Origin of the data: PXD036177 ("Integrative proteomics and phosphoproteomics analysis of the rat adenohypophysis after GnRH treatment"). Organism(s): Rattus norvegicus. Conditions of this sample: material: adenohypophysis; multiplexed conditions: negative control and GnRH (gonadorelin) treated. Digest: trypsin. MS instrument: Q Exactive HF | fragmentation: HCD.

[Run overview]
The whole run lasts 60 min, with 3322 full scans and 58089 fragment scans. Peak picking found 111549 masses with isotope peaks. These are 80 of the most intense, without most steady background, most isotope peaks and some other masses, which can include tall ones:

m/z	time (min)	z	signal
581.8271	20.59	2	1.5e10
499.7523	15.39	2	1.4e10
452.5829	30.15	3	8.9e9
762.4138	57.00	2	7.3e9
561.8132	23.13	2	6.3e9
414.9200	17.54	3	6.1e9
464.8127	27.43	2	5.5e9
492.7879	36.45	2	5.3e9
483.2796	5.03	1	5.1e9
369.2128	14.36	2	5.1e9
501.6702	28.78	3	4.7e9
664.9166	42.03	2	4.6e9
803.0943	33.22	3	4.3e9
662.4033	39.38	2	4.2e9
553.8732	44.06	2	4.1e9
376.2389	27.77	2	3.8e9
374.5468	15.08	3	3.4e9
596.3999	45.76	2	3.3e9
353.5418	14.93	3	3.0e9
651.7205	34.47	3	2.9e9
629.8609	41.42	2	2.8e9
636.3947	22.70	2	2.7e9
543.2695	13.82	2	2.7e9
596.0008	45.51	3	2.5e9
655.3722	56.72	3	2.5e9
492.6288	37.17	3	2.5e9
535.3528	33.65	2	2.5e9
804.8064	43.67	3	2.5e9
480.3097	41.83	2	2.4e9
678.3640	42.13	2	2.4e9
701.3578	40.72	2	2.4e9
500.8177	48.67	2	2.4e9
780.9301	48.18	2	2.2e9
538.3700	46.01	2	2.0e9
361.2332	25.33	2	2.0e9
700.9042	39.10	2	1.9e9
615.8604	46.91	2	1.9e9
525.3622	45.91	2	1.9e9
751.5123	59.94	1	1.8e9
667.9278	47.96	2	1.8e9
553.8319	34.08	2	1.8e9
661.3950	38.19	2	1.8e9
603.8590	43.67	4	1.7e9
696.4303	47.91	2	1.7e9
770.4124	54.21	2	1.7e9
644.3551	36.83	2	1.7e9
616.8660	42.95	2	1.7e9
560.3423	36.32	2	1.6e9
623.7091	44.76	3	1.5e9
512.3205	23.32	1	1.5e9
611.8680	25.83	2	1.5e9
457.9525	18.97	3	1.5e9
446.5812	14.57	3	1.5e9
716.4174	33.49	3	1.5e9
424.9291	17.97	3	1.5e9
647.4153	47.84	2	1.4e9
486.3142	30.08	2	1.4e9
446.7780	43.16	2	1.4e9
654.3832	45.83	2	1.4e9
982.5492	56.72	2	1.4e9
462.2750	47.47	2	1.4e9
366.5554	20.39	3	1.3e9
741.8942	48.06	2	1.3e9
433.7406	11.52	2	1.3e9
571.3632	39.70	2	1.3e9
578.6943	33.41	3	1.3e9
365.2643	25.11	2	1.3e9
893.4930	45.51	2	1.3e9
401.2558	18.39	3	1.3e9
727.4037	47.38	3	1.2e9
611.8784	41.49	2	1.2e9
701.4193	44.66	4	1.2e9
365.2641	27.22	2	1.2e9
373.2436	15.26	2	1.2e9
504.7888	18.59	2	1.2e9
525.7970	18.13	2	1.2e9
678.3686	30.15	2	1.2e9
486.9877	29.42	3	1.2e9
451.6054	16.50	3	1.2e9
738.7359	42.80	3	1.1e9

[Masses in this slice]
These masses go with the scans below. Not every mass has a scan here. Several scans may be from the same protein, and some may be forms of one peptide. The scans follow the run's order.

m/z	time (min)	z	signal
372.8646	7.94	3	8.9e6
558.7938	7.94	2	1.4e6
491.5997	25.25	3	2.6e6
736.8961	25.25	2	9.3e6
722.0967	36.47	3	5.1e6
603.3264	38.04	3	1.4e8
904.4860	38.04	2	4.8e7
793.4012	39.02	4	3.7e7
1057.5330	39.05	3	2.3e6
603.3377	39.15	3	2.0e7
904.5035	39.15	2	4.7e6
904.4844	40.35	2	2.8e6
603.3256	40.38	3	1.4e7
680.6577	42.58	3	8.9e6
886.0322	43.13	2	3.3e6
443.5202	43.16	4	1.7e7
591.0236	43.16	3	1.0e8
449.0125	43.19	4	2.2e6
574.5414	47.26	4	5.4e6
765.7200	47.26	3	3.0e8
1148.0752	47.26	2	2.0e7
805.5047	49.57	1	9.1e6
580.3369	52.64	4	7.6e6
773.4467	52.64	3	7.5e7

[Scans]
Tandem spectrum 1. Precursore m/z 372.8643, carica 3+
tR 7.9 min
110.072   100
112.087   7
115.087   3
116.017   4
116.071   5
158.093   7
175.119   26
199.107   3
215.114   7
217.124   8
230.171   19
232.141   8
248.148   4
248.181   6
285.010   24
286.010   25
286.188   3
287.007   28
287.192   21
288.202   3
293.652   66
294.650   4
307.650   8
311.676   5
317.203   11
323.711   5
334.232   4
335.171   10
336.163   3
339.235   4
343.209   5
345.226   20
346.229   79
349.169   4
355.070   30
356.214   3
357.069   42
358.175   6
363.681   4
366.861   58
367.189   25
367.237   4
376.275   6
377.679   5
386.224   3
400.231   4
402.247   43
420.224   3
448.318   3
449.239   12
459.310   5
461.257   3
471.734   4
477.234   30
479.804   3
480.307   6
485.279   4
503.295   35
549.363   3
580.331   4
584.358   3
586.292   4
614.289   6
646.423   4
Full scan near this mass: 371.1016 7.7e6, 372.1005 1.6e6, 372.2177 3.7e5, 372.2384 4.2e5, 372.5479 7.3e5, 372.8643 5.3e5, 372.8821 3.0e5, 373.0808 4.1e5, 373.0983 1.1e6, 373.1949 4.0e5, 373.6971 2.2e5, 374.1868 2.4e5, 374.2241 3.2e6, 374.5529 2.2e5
Assigned peaks: y1 +R 175.119, y2 +G 232.141, y3 +L 345.226, y4 +G 402.247, y5 +T 503.295, b1 +[+229.1629]-S 317.203, b2 +C[+57.0215] 477.234, b3 +H 614.289, b3++ 307.650, b4++ +T 358.175, b7++ +GLG 471.734, y1-NH3 158.093, y2-NH3 215.114, y5-H2O 485.279, y6-H2O++ 311.676, b4-H2O++ 349.169, b5-H2O++ 377.679, a2 449.239, a3 586.292, p-H2O+++ 366.861, p-NH3+++ 367.189, immonium H 110.072, immonium R-NH3 112.087, intact tag 230.171
Peptide candidates:
1. [+229.1629]-SC[+57.0215]HTGLGR	0.99

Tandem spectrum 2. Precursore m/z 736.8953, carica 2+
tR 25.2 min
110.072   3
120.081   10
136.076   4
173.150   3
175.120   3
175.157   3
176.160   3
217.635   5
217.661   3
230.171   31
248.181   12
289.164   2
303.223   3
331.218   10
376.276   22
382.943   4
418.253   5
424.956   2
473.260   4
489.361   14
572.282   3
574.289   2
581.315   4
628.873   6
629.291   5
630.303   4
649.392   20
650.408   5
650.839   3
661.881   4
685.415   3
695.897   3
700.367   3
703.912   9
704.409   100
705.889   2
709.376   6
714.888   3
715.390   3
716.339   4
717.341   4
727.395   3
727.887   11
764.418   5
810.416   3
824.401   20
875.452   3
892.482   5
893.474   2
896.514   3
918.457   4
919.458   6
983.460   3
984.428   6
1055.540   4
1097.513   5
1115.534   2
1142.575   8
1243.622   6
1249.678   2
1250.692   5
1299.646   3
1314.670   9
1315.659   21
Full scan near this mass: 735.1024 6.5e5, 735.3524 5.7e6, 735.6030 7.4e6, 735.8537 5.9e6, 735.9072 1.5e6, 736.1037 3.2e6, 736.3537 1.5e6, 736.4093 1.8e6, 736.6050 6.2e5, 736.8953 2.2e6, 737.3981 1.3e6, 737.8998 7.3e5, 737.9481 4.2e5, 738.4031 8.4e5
Assigned peaks: y1 +K[+229.1629] 376.276, y2 +I 489.361, y3 +C[+57.0215] 649.392, y4 +D 764.418, y5 +Q 892.482, y6 +Y 1055.540, y7 +S 1142.575, b1 +[+229.1629]-T 331.218, b2 +S 418.253, b3 +Y 581.315, b4 +Q 709.376, b5 +D 824.401, b6 +C[+57.0215] 984.428, b7 +I 1097.513, y5-NH3 875.452, a1 303.223, p-H2O++ 727.887, immonium Y 136.076, intact tag 230.171
Peptide candidates:
1. [+229.1629]-TSYQDC[+57.0215]IK[+229.1629]	0.99

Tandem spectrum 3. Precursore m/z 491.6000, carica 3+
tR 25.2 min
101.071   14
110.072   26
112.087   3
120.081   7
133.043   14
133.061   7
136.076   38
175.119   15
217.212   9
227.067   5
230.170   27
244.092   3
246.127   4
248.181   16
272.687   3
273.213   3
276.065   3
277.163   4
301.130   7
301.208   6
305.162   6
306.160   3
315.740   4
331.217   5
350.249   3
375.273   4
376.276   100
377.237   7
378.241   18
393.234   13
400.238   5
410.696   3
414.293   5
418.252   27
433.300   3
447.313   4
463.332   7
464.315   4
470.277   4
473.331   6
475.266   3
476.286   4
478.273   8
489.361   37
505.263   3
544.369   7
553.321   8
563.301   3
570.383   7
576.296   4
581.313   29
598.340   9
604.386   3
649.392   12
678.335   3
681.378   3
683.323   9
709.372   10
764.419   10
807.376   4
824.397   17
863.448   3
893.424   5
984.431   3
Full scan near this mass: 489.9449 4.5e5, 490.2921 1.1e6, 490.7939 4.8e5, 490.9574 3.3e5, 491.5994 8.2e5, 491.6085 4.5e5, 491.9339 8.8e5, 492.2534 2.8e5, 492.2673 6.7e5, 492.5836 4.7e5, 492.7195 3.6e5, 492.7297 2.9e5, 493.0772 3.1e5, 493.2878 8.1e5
The same neutral mass as scan 2, in a different charge state and at about the same time. Recurring here: scan 2's b3, b4, b5, b6, y1, y2, y3 and y4.
Assigned peaks: y1 +K[+229.1629] 376.276, y2 +I 489.361, y3 +C[+57.0215] 649.392, y4 +D 764.419, b1 +[+229.1629]-T 331.217, b2 +S 418.252, b3 +Y 581.313, b4 +Q 709.372, b5 +D 824.397, b6 +C[+57.0215] 984.431, b2-H2O 400.238, b3-H2O 563.301, b5-NH3 807.376, a3 553.321, a4 681.378, QD internal 244.092, DC[+57.0215] internal 276.065, immonium Q 101.071, immonium C(cam) 133.043, immonium Y 136.076, intact tag 230.170
Peptide candidates:
1. [+229.1629]-TSYQDC[+57.0215]IK[+229.1629]	0.99

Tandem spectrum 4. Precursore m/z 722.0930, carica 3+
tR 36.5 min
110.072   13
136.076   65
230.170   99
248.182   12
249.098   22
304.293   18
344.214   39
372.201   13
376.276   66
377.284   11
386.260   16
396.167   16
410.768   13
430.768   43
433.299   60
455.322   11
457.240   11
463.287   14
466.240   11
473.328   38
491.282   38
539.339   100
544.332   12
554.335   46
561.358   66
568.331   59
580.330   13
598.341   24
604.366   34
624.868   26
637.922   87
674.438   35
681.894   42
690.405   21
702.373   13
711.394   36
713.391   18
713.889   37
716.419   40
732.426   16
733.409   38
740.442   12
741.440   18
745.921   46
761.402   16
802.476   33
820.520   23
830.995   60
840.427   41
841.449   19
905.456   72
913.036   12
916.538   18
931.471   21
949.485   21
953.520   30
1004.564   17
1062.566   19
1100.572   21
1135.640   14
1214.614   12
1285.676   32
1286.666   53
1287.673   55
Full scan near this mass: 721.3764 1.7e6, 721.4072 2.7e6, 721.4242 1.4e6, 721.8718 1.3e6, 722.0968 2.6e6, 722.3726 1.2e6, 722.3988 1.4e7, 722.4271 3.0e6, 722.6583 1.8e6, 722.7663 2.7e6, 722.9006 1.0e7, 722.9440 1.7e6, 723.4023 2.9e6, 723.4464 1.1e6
Assigned peaks: y1 +K[+229.1629] 376.276, y2 +G 433.299, y3 +Q 561.358, y4 +L 674.438, y6 +NQ 916.538, b4++ 430.768, b6 +FQ 1135.640, b6++ 568.331, b7++ +L 624.868, b8++ +N 681.894, b9++ +Q 745.921, b10++ +L 802.476, y3-NH3 544.332, p-NH3+++ 716.419, intact tag 230.170
Peptide candidates:
1. [+229.1629]-K[+229.1629]GTDFQLNQLQGK[+229.1629]	0.90
Likely co-fragmented peptide: [+229.1629]-NFIEGDYK[+229.1629] [z=2] - b2 491.282, y2 539.339, b3 604.366, b4 733.409, y5 840.427, b6 905.456, y6 953.520

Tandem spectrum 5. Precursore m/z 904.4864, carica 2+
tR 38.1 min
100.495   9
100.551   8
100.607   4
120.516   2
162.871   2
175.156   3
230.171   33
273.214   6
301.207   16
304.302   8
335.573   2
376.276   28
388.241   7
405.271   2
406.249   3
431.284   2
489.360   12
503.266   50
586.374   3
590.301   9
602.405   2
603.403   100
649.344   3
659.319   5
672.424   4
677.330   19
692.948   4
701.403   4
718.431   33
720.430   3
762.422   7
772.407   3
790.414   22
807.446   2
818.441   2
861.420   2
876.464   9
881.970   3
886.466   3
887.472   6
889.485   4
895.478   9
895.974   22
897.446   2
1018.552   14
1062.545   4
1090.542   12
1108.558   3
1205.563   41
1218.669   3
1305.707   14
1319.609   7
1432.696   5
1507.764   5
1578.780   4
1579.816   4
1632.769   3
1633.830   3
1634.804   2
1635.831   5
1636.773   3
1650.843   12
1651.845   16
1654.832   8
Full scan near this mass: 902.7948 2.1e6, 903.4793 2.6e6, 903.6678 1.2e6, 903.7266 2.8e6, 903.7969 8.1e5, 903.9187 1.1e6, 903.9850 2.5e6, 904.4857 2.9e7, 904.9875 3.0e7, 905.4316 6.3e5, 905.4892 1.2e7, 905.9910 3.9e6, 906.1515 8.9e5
Assigned peaks: y1 +K[+229.1629] 376.276, y2 +L 489.360, y3 +N 603.403, y4 +N[+0.9840] 718.431, y6 +NW 1018.552, y8 +SI 1218.669, y9 +S 1305.707, y11 +SD 1507.764, b1 +[+229.1629]-A 301.207, b2 +S 388.241, b3 +D 503.266, b4 +S 590.301, b5 +S 677.330, b6 +I 790.414, b8 +NW 1090.542, b9 +N[+0.9840] 1205.563, b10 +N 1319.609, b11 +L 1432.696, y3-NH3 586.374, y4-NH3 701.403, b5-H2O 659.319, b6-H2O 772.407, a1 273.214, a6 762.422, a8 1062.545, p-H2O++ 895.478, p-NH3++ 895.974, intact tag 230.171
Peptide candidates:
1. [+229.1629]-ASDSSINWN[+0.9840]NLK[+229.1629]	0.99

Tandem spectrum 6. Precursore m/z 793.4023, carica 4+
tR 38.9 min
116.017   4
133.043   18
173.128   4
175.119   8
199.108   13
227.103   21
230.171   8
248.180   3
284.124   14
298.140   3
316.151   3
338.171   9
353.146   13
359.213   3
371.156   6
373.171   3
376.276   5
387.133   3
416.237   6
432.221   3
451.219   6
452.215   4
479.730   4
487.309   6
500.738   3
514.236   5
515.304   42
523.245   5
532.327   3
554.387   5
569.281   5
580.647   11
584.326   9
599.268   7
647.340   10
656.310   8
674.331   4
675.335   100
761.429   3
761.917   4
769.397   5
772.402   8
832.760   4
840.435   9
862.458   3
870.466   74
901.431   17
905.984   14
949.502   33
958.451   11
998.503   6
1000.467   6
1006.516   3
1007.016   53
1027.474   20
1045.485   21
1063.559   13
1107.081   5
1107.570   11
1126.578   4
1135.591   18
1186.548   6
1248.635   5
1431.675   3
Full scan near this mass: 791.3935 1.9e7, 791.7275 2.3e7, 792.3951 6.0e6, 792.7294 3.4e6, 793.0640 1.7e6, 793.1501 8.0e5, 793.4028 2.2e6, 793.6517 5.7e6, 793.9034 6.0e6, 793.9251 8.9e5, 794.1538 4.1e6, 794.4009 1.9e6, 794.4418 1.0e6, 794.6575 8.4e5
Assigned peaks: y1 +R 175.119, y3 +QE 432.221, y4 +H 569.281, y5 +S 656.310, y6 +L 769.397, y7 +A 840.435, y8 +C[+57.0215] 1000.467, y8++ 500.738, y9 +W 1186.548, y10++ +K[+229.1629] 772.402, y12++ +PV 870.466, y12+++ 580.647, y13++ +A 905.984, y14++ +S 949.502, y15++ +D 1007.016, y16++ +I 1063.559, y17++ +S 1107.081, y18++ +G 1135.591, y20++ +PE 1248.635, y20+++ 832.760, b1 +[+229.1629]-E 359.213, b2 +G 416.237, b3 +V 515.304, b4 +C[+57.0215] 675.335, b6 +PE 901.431, b7 +G 958.451, b8 +S 1045.485, b12 1431.675, y15-NH3++ 998.503, y18-H2O++ 1126.578, b8-H2O 1027.474, a3 487.309, a4 647.340, PE-CO internal 199.108, PE internal 227.103, PEG internal 284.124, SID-H2O internal 298.140, SID internal 316.151, PEGS internal 371.156, GSID internal 373.171, C[+57.0215]PE internal 387.133, PVK[+229.1629] internal 554.387, PEGSID internal 599.268, immonium C(cam) 133.043, intact tag 230.171
Peptide candidates:
1. [+229.1629]-EGVC[+57.0215]PEGSIDSAPVK[+229.1629]WC[+57.0215]ALSHQER	0.99

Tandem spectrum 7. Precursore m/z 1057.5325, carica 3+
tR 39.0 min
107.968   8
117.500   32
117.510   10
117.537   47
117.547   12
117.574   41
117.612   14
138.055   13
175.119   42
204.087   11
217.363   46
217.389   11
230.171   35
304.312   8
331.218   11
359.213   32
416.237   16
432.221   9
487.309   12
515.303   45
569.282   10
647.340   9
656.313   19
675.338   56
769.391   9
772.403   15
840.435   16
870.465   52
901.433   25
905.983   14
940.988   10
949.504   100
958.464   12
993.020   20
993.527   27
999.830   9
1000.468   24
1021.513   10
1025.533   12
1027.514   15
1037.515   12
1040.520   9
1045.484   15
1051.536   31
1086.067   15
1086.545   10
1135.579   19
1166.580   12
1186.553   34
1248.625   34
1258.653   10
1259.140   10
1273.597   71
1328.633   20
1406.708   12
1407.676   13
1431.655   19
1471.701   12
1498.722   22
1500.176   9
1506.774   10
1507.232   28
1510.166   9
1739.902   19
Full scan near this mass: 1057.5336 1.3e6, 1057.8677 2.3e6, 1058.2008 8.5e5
The same neutral mass as scan 6, at another charge and at about the same time. Shared peaks include that scan's y8, y9, y10++, y12++, y13++, y14++, y18++ and y20++.
Assigned peaks: y1 +R 175.119, y3 +QE 432.221, y4 +H 569.282, y5 +S 656.313, y6 +L 769.391, y7 +A 840.435, y8 +C[+57.0215] 1000.468, y9 +W 1186.553, y10++ +K[+229.1629] 772.403, y12 +PV 1739.902, y12++ 870.465, y13++ +A 905.983, y14++ +S 949.504, y18++ 1135.579, y20++ +PE 1248.625, y21++ +C[+57.0215] 1328.633, y23++ +GV 1406.708, b1 +[+229.1629]-E 359.213, b2 +G 416.237, b3 +V 515.303, b4 +C[+57.0215] 675.338, b6 +PE 901.433, b7 +G 958.464, b8 +S 1045.484, b10 +ID 1273.597, b12 +SA 1431.655, b15++ +PVK[+229.1629] 993.020, b16++ +W 1086.067, b23++ 1498.722, y14-NH3++ 940.988, a1 331.218, a3 487.309, a4 647.340, p-H2O+++ 1051.536, intact tag 230.171, b15++ 13C 993.527
Peptide candidates:
1. [+229.1629]-EGVC[+57.0215]PEGSIDSAPVK[+229.1629]WC[+57.0215]ALSHQER	0.99

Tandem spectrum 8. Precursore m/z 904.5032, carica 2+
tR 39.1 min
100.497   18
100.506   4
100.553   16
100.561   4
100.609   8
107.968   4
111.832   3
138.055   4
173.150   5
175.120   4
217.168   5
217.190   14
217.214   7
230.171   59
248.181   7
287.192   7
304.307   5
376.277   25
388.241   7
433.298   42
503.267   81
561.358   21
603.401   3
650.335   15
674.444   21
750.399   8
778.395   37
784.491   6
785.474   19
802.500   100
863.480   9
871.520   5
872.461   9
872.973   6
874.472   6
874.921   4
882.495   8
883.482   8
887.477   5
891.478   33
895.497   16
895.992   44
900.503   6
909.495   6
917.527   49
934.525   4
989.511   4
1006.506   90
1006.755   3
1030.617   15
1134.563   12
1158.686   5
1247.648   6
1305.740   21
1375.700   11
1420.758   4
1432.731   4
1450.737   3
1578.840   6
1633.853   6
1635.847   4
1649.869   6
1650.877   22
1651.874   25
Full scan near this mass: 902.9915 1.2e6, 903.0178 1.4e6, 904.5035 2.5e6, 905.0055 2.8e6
Against scan 4, the neutral mass is about 356.27 Da lighter. Recurring here: scan 4's y1, y2, y3 and y4.
Assigned peaks: y1 +K[+229.1629] 376.277, y2 +G 433.298, y3 +Q 561.358, y4 +L 674.444, y5 +Q 802.500, y6 +N[+0.9840] 917.527, y7 +L 1030.617, y9 +FQ 1305.740, y10 +D 1420.758, b1 +[+229.1629]-G 287.192, b2 +T 388.241, b3 +D 503.267, b4 +F 650.335, b5 +Q 778.395, b6 +L 891.478, b7 +N[+0.9840] 1006.506, b8 +Q 1134.563, b9 +L 1247.648, b10 +Q 1375.700, b11 +G 1432.731, y5-NH3 785.474, y6-NH3 900.503, a5 750.399, a6 863.480, p-H2O++ 895.497, p-NH3++ 895.992, intact tag 230.171
Peptide candidates:
1. [+229.1629]-GTDFQLN[+0.9840]QLQGK[+229.1629]	0.99

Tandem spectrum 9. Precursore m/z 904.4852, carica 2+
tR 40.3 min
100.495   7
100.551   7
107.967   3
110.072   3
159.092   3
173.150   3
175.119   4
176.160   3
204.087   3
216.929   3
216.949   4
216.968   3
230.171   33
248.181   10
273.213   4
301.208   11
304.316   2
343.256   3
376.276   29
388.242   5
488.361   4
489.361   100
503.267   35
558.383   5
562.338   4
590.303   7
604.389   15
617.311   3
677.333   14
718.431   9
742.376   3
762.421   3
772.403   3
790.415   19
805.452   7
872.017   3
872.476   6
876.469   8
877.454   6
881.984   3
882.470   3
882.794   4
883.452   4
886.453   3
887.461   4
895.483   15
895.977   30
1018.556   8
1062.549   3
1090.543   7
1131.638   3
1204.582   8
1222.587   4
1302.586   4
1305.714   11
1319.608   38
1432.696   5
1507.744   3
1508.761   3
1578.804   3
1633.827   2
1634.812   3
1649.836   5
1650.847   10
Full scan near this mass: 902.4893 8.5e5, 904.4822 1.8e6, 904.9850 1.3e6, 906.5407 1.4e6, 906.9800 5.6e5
The same precursor as scan 5, but 2 min later. A modification may sit on another residue here, which would move the fragments between the two sites. Recurring here: scan 5's b8, b10, b11, y1, y2, y4, y6 and y9.
Assigned peaks: y1 +K[+229.1629] 376.276, y2 +L 489.361, y3 +N[+0.9840] 604.389, y4 +N 718.431, y6 +NW 1018.556, y7 +I 1131.638, y9 +SS 1305.714, b1 +[+229.1629]-A 301.208, b2 +S 388.242, b3 +D 503.267, b4 +S 590.303, b5 +S 677.333, b6 +I 790.415, b8 +NW 1090.543, b9 +N 1204.582, b10 +N[+0.9840] 1319.608, b11 +L 1432.696, b6-H2O 772.403, b7-H2O 886.453, b10-NH3 1302.586, a1 273.213, a6 762.421, a8 1062.549, p-H2O++ 895.483, p-NH3++ 895.977, immonium W 159.092, intact tag 230.171
Peptide candidates:
1. [+229.1629]-ASDSSINWNN[+0.9840]LK[+229.1629]	0.99

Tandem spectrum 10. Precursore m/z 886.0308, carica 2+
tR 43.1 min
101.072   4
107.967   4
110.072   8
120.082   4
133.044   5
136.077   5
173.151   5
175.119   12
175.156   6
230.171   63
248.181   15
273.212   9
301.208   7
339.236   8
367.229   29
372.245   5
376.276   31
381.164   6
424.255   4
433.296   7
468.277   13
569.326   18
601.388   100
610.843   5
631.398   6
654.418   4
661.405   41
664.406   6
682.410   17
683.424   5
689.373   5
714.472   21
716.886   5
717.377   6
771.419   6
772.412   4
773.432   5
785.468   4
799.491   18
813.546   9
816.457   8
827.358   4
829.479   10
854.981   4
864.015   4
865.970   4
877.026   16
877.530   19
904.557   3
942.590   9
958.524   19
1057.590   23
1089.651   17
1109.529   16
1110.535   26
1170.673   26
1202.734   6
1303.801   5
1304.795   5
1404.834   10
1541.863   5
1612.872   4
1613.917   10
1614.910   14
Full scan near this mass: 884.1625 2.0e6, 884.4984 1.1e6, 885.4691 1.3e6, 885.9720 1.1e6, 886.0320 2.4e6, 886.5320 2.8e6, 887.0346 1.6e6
Assigned peaks: y1 +K[+229.1629] 376.276, y3 +PQ 601.388, y4 +L 714.472, y5 +V 813.546, y6 +E 942.590, y7 +F 1089.651, y8 +I 1202.734, y10 +TT 1404.834, b1 +[+229.1629]-H 367.229, b2 +T 468.277, b3 +T 569.326, b4 +I 682.410, b5 +F 829.479, b6 +E 958.524, b7 +V 1057.590, b8 +L 1170.673, b4-H2O 664.406, a1 339.236, a4 654.418, p-H2O++ 877.026, immonium Q 101.072, immonium H 110.072, immonium F 120.082, intact tag 230.171, p-H2O++ 13C 877.530
Peptide candidates:
1. [+229.1629]-HTTIFEVLPQK[+229.1629]	0.99

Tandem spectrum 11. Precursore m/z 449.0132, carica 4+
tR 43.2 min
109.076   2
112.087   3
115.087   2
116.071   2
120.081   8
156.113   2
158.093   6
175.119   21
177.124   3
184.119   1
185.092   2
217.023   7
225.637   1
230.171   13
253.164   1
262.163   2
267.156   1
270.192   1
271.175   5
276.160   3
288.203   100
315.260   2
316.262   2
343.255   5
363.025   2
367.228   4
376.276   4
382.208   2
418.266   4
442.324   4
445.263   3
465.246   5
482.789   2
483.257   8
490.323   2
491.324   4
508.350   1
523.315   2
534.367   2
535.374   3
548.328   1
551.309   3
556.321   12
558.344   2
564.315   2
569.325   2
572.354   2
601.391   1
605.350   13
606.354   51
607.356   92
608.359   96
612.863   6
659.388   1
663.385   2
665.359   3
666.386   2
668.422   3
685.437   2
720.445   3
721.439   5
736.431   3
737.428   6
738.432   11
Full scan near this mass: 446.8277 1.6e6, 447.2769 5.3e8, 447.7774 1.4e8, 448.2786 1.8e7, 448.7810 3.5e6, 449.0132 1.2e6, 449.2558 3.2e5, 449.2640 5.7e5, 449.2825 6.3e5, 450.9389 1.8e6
Assigned peaks: no ion series assigned
Peptide candidates: no reliable match

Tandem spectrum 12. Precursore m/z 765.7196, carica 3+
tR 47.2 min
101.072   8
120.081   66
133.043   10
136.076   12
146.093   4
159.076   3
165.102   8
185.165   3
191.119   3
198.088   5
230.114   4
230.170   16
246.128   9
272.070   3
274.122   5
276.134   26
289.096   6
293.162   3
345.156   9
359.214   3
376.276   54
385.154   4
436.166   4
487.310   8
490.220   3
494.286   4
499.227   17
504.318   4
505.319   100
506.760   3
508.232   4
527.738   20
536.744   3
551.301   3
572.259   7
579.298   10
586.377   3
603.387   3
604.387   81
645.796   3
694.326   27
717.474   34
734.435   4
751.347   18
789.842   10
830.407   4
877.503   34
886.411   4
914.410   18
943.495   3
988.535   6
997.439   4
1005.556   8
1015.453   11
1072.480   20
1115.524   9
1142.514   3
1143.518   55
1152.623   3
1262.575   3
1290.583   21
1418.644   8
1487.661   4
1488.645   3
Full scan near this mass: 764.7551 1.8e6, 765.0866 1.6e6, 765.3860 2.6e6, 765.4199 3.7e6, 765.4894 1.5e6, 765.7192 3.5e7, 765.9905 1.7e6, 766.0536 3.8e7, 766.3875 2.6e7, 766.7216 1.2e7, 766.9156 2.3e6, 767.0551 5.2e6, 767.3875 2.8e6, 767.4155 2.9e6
Assigned peaks: y1 +K[+229.1629] 376.276, y2 +E 505.319, y3 +V 604.387, y4 +L 717.474, y5 +C[+57.0215] 877.503, y6 +Q 1005.556, y7 +F 1152.623, b1 +[+229.1629]-E 359.214, b3 +GY 579.298, b4 +N[+0.9840] 694.326, b5 +G 751.347, b6 +Y 914.410, b7 +T 1015.453, b8 +G 1072.480, b9 +A 1143.518, b10 +F 1290.583, b11 +Q 1418.644, y2-H2O 487.310, y3-H2O 586.377, y6-NH3 988.535, b7-H2O 997.439, a3 551.301, a6 886.411, a9 1115.524, TG internal 159.076, TGA internal 230.114, C[+57.0215]L-CO internal 246.128, C[+57.0215]L internal 274.122, FQ internal 276.134, QC[+57.0215] internal 289.096, FQC[+57.0215] internal 436.166, immonium Q 101.072, immonium F 120.081, immonium C(cam) 133.043, immonium Y 136.076, intact tag 230.170
Peptide candidates:
1. [+229.1629]-EGYN[+0.9840]GYTGAFQC[+57.0215]LVEK[+229.1629]	0.99

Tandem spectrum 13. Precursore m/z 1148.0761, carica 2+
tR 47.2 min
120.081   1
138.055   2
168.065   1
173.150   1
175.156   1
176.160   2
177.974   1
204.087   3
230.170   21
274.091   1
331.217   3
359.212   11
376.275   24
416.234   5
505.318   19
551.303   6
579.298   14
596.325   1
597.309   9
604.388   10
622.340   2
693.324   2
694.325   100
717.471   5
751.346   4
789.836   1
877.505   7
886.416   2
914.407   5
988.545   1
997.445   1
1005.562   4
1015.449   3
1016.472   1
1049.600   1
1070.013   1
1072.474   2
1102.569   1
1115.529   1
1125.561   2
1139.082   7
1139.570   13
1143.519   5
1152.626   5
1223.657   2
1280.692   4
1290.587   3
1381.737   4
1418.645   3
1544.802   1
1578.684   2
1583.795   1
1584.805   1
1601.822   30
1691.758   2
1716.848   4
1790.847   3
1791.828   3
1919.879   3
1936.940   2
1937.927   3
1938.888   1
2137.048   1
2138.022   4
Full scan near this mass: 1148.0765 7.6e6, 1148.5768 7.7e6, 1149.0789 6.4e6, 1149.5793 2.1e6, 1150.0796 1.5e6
The same neutral mass as scan 12, at another charge and at about the same time. The peaks in common include that scan's b11, y1, y2, y3, y4, y5, y6 and y7.
Assigned peaks: y1 +K[+229.1629] 376.275, y2 +E 505.318, y3 +V 604.388, y4 +L 717.471, y5 +C[+57.0215] 877.505, y6 +Q 1005.562, y7 +F 1152.626, y8 +A 1223.657, y9 +G 1280.692, y10 +T 1381.737, y11 +Y 1544.802, y12 +G 1601.822, y13 +N[+0.9840] 1716.848, y15 +GY 1936.940, b1 +[+229.1629]-E 359.212, b2 +G 416.234, b3 +Y 579.298, b4 +N[+0.9840] 694.325, b5 +G 751.346, b6 +Y 914.407, b7 +T 1015.449, b8 +G 1072.474, b9 +A 1143.519, b10 +F 1290.587, b11 +Q 1418.645, b12 +C[+57.0215] 1578.684, b13 +L 1691.758, b14 +V 1790.847, b15 +E 1919.879, y6-NH3 988.545, y12-H2O 1583.795, y12-NH3 1584.805, b7-H2O 997.445, a1 331.217, a3 551.303, a6 886.416, a9 1115.529, p-NH3++ 1139.570, immonium F 120.081, intact tag 230.170, y15 13C 1937.927
Peptide candidates:
1. [+229.1629]-EGYN[+0.9840]GYTGAFQC[+57.0215]LVEK[+229.1629]	0.99

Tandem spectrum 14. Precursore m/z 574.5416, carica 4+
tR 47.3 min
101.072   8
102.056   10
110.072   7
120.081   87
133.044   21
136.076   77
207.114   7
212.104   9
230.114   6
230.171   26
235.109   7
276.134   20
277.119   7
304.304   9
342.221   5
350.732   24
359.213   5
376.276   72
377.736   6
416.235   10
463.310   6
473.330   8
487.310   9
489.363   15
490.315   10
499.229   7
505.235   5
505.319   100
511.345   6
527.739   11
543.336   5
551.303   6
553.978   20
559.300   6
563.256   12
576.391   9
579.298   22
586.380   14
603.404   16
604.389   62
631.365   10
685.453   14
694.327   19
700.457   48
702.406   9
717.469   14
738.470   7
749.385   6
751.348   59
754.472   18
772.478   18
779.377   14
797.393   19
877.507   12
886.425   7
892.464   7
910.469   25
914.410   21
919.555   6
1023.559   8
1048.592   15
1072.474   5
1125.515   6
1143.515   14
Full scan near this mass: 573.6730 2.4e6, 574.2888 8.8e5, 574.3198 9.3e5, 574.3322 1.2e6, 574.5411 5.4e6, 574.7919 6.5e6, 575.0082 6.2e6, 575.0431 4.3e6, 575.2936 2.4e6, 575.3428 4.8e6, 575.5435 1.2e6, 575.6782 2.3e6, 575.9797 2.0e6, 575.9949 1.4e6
The same neutral mass as scan 12, in a different charge state and at about the same time. The peaks in common include that scan's b6, b8, b9, y1, y2, y3, y4 and y5.
Assigned peaks: y1 +K[+229.1629] 376.276, y2 +E 505.319, y3 +V 604.389, y4 +L 717.469, y5 +C[+57.0215] 877.507, b1 +[+229.1629]-E 359.213, b2 +G 416.235, b3 +Y 579.298, b4 +N[+0.9840] 694.327, b5 +G 751.348, b6 +Y 914.410, b8 +TG 1072.474, b9 +A 1143.515, y2-H2O 487.310, y3-H2O 586.380, b9-H2O 1125.515, a3 551.303, TGA-H2O internal 212.104, TGA internal 230.114, FQ internal 276.134, immonium Q 101.072, immonium E 102.056, immonium F 120.081, immonium C(cam) 133.044, immonium Y 136.076, intact tag 230.171
Peptide candidates:
1. [+229.1629]-EGYN[+0.9840]GYTGAFQC[+57.0215]LVEK[+229.1629]	0.99

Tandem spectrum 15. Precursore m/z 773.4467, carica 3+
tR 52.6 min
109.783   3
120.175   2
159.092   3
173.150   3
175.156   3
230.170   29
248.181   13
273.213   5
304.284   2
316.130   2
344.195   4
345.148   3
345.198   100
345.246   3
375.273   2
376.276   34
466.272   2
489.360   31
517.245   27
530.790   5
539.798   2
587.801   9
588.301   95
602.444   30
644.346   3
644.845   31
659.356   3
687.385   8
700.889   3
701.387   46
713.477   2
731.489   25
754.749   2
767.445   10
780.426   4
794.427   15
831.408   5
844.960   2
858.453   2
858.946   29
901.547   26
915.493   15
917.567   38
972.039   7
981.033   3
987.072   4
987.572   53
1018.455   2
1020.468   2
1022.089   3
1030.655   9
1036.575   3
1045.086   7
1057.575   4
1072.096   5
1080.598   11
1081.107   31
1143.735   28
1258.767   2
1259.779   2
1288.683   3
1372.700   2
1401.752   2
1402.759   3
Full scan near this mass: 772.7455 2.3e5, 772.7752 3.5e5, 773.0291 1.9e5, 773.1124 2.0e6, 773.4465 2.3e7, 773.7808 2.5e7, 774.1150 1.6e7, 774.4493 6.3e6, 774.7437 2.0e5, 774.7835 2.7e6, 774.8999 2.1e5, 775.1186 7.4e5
Assigned peaks: y1 +K[+229.1629] 376.276, y2 +L 489.360, y3 +I 602.444, y4 +E 731.489, y5 +W 917.567, y6 +I 1030.655, y7 +L 1143.735, y8 +D 1258.767, y11++ +GK[+229.1629]E 901.547, y13++ +GD 987.572, b1 +[+229.1629]-N[+0.9840] 345.198, b3 +GD 517.245, b5++ +GK[+229.1629] 466.272, b6++ +E 530.790, b7++ +D 588.301, b8 +L 1288.683, b8++ 644.845, b9 +I 1401.752, b9++ 701.387, b10++ +W 794.427, b11++ +E 858.946, b12++ +I 915.493, b13++ +L 972.039, y4-H2O 713.477, p-H2O+++ 767.445, WE internal 316.130, DGK[+229.1629]E internal 659.356, immonium W 159.092, intact tag 230.170, y8 13C 1259.779, b9 13C 1402.759
Peptide candidates:
1. [+229.1629]-N[+0.9840]GDGK[+229.1629]EDLIWEILK[+229.1629]	0.99

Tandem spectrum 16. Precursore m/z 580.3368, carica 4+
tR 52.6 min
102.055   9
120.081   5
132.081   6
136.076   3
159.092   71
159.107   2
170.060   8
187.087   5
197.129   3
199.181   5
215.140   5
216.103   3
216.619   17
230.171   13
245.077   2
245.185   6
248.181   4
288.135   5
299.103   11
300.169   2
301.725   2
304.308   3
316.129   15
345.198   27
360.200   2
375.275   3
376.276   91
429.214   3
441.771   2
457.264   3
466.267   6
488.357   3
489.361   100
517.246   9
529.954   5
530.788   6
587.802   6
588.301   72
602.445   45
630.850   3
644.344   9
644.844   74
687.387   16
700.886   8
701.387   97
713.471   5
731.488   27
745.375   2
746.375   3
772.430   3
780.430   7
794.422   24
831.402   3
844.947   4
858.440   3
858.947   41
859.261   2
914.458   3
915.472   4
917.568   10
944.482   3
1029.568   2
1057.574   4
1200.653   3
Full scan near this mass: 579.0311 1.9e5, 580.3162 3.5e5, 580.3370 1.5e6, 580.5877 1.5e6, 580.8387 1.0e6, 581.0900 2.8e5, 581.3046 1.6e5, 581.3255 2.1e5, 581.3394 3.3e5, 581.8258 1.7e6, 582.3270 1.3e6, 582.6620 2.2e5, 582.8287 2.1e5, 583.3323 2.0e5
Same neutral mass as scan 15, in a different charge state and at about the same time. Recurring here: scan 15's b9++, b10++, b11++, y1, y2, y3, y4 and y5.
Assigned peaks: y1 +K[+229.1629] 376.276, y2 +L 489.361, y2++ 245.185, y3 +I 602.445, y3++ 301.725, y4 +E 731.488, y5 +W 917.568, b1 +[+229.1629]-N[+0.9840] 345.198, b3 +GD 517.246, b5++ +GK[+229.1629] 466.267, b6++ +E 530.788, b7++ +D 588.301, b8++ +L 644.844, b9++ +I 701.387, b10++ +W 794.422, b11++ +E 858.947, y4-H2O 713.471, b5-H2O++ 457.264, ED internal 245.077, WE-CO internal 288.135, IW internal 300.169, WE internal 316.129, IWE internal 429.214, immonium E 102.055, immonium W 159.092, intact tag 230.171
Peptide candidates:
1. [+229.1629]-N[+0.9840]GDGK[+229.1629]EDLIWEILK[+229.1629]	0.99

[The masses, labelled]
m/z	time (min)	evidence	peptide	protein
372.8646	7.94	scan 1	[+229.1629]-SC[+57.0215]HTGLGR	Tf
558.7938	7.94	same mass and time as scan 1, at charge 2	[+229.1629]-SC[+57.0215]HTGLGR	Tf
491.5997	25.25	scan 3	[+229.1629]-TSYQDC[+57.0215]IK[+229.1629]	Tf
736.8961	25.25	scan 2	[+229.1629]-TSYQDC[+57.0215]IK[+229.1629]	Tf
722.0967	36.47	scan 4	[+229.1629]-K[+229.1629]GTDFQLNQLQGK[+229.1629]	Tf
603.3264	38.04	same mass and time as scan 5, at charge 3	[+229.1629]-ASDSSINWN[+0.9840]NLK[+229.1629]	Tf
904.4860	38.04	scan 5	[+229.1629]-ASDSSINWN[+0.9840]NLK[+229.1629]	Tf
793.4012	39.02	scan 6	[+229.1629]-EGVC[+57.0215]PEGSIDSAPVK[+229.1629]WC[+57.0215]ALSHQER	Tf
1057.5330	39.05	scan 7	[+229.1629]-EGVC[+57.0215]PEGSIDSAPVK[+229.1629]WC[+57.0215]ALSHQER	Tf
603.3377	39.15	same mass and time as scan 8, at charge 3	[+229.1629]-GTDFQLN[+0.9840]QLQGK[+229.1629]	Tf
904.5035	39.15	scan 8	[+229.1629]-GTDFQLN[+0.9840]QLQGK[+229.1629]	Tf
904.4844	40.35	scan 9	[+229.1629]-ASDSSINWNN[+0.9840]LK[+229.1629]	Tf
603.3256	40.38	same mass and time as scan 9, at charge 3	[+229.1629]-ASDSSINWNN[+0.9840]LK[+229.1629]	Tf
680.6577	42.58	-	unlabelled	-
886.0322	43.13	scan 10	[+229.1629]-HTTIFEVLPQK[+229.1629]	Tf
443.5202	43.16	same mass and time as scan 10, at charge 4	[+229.1629]-HTTIFEVLPQK[+229.1629]	Tf
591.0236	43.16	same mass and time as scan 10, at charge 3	[+229.1629]-HTTIFEVLPQK[+229.1629]	Tf
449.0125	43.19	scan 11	unlabelled	-
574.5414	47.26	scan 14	[+229.1629]-EGYN[+0.9840]GYTGAFQC[+57.0215]LVEK[+229.1629]	Tf
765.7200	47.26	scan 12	[+229.1629]-EGYN[+0.9840]GYTGAFQC[+57.0215]LVEK[+229.1629]	Tf
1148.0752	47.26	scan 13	[+229.1629]-EGYN[+0.9840]GYTGAFQC[+57.0215]LVEK[+229.1629]	Tf
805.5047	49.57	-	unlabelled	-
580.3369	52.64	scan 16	[+229.1629]-N[+0.9840]GDGK[+229.1629]EDLIWEILK[+229.1629]	Tf
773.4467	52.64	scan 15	[+229.1629]-N[+0.9840]GDGK[+229.1629]EDLIWEILK[+229.1629]	Tf

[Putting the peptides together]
- Scans 1, 2, 3, 4, 5, 6, 7, 8, 9, 10, 12, 13, 14, 15 and 16: 9 peptides of Serotransferrin (Tf, P12346). These scans cover residues 62-69, 122-134, 136-143, 226-236, 274-287, 347-370, 455-466 and 531-546 of its 698 residues.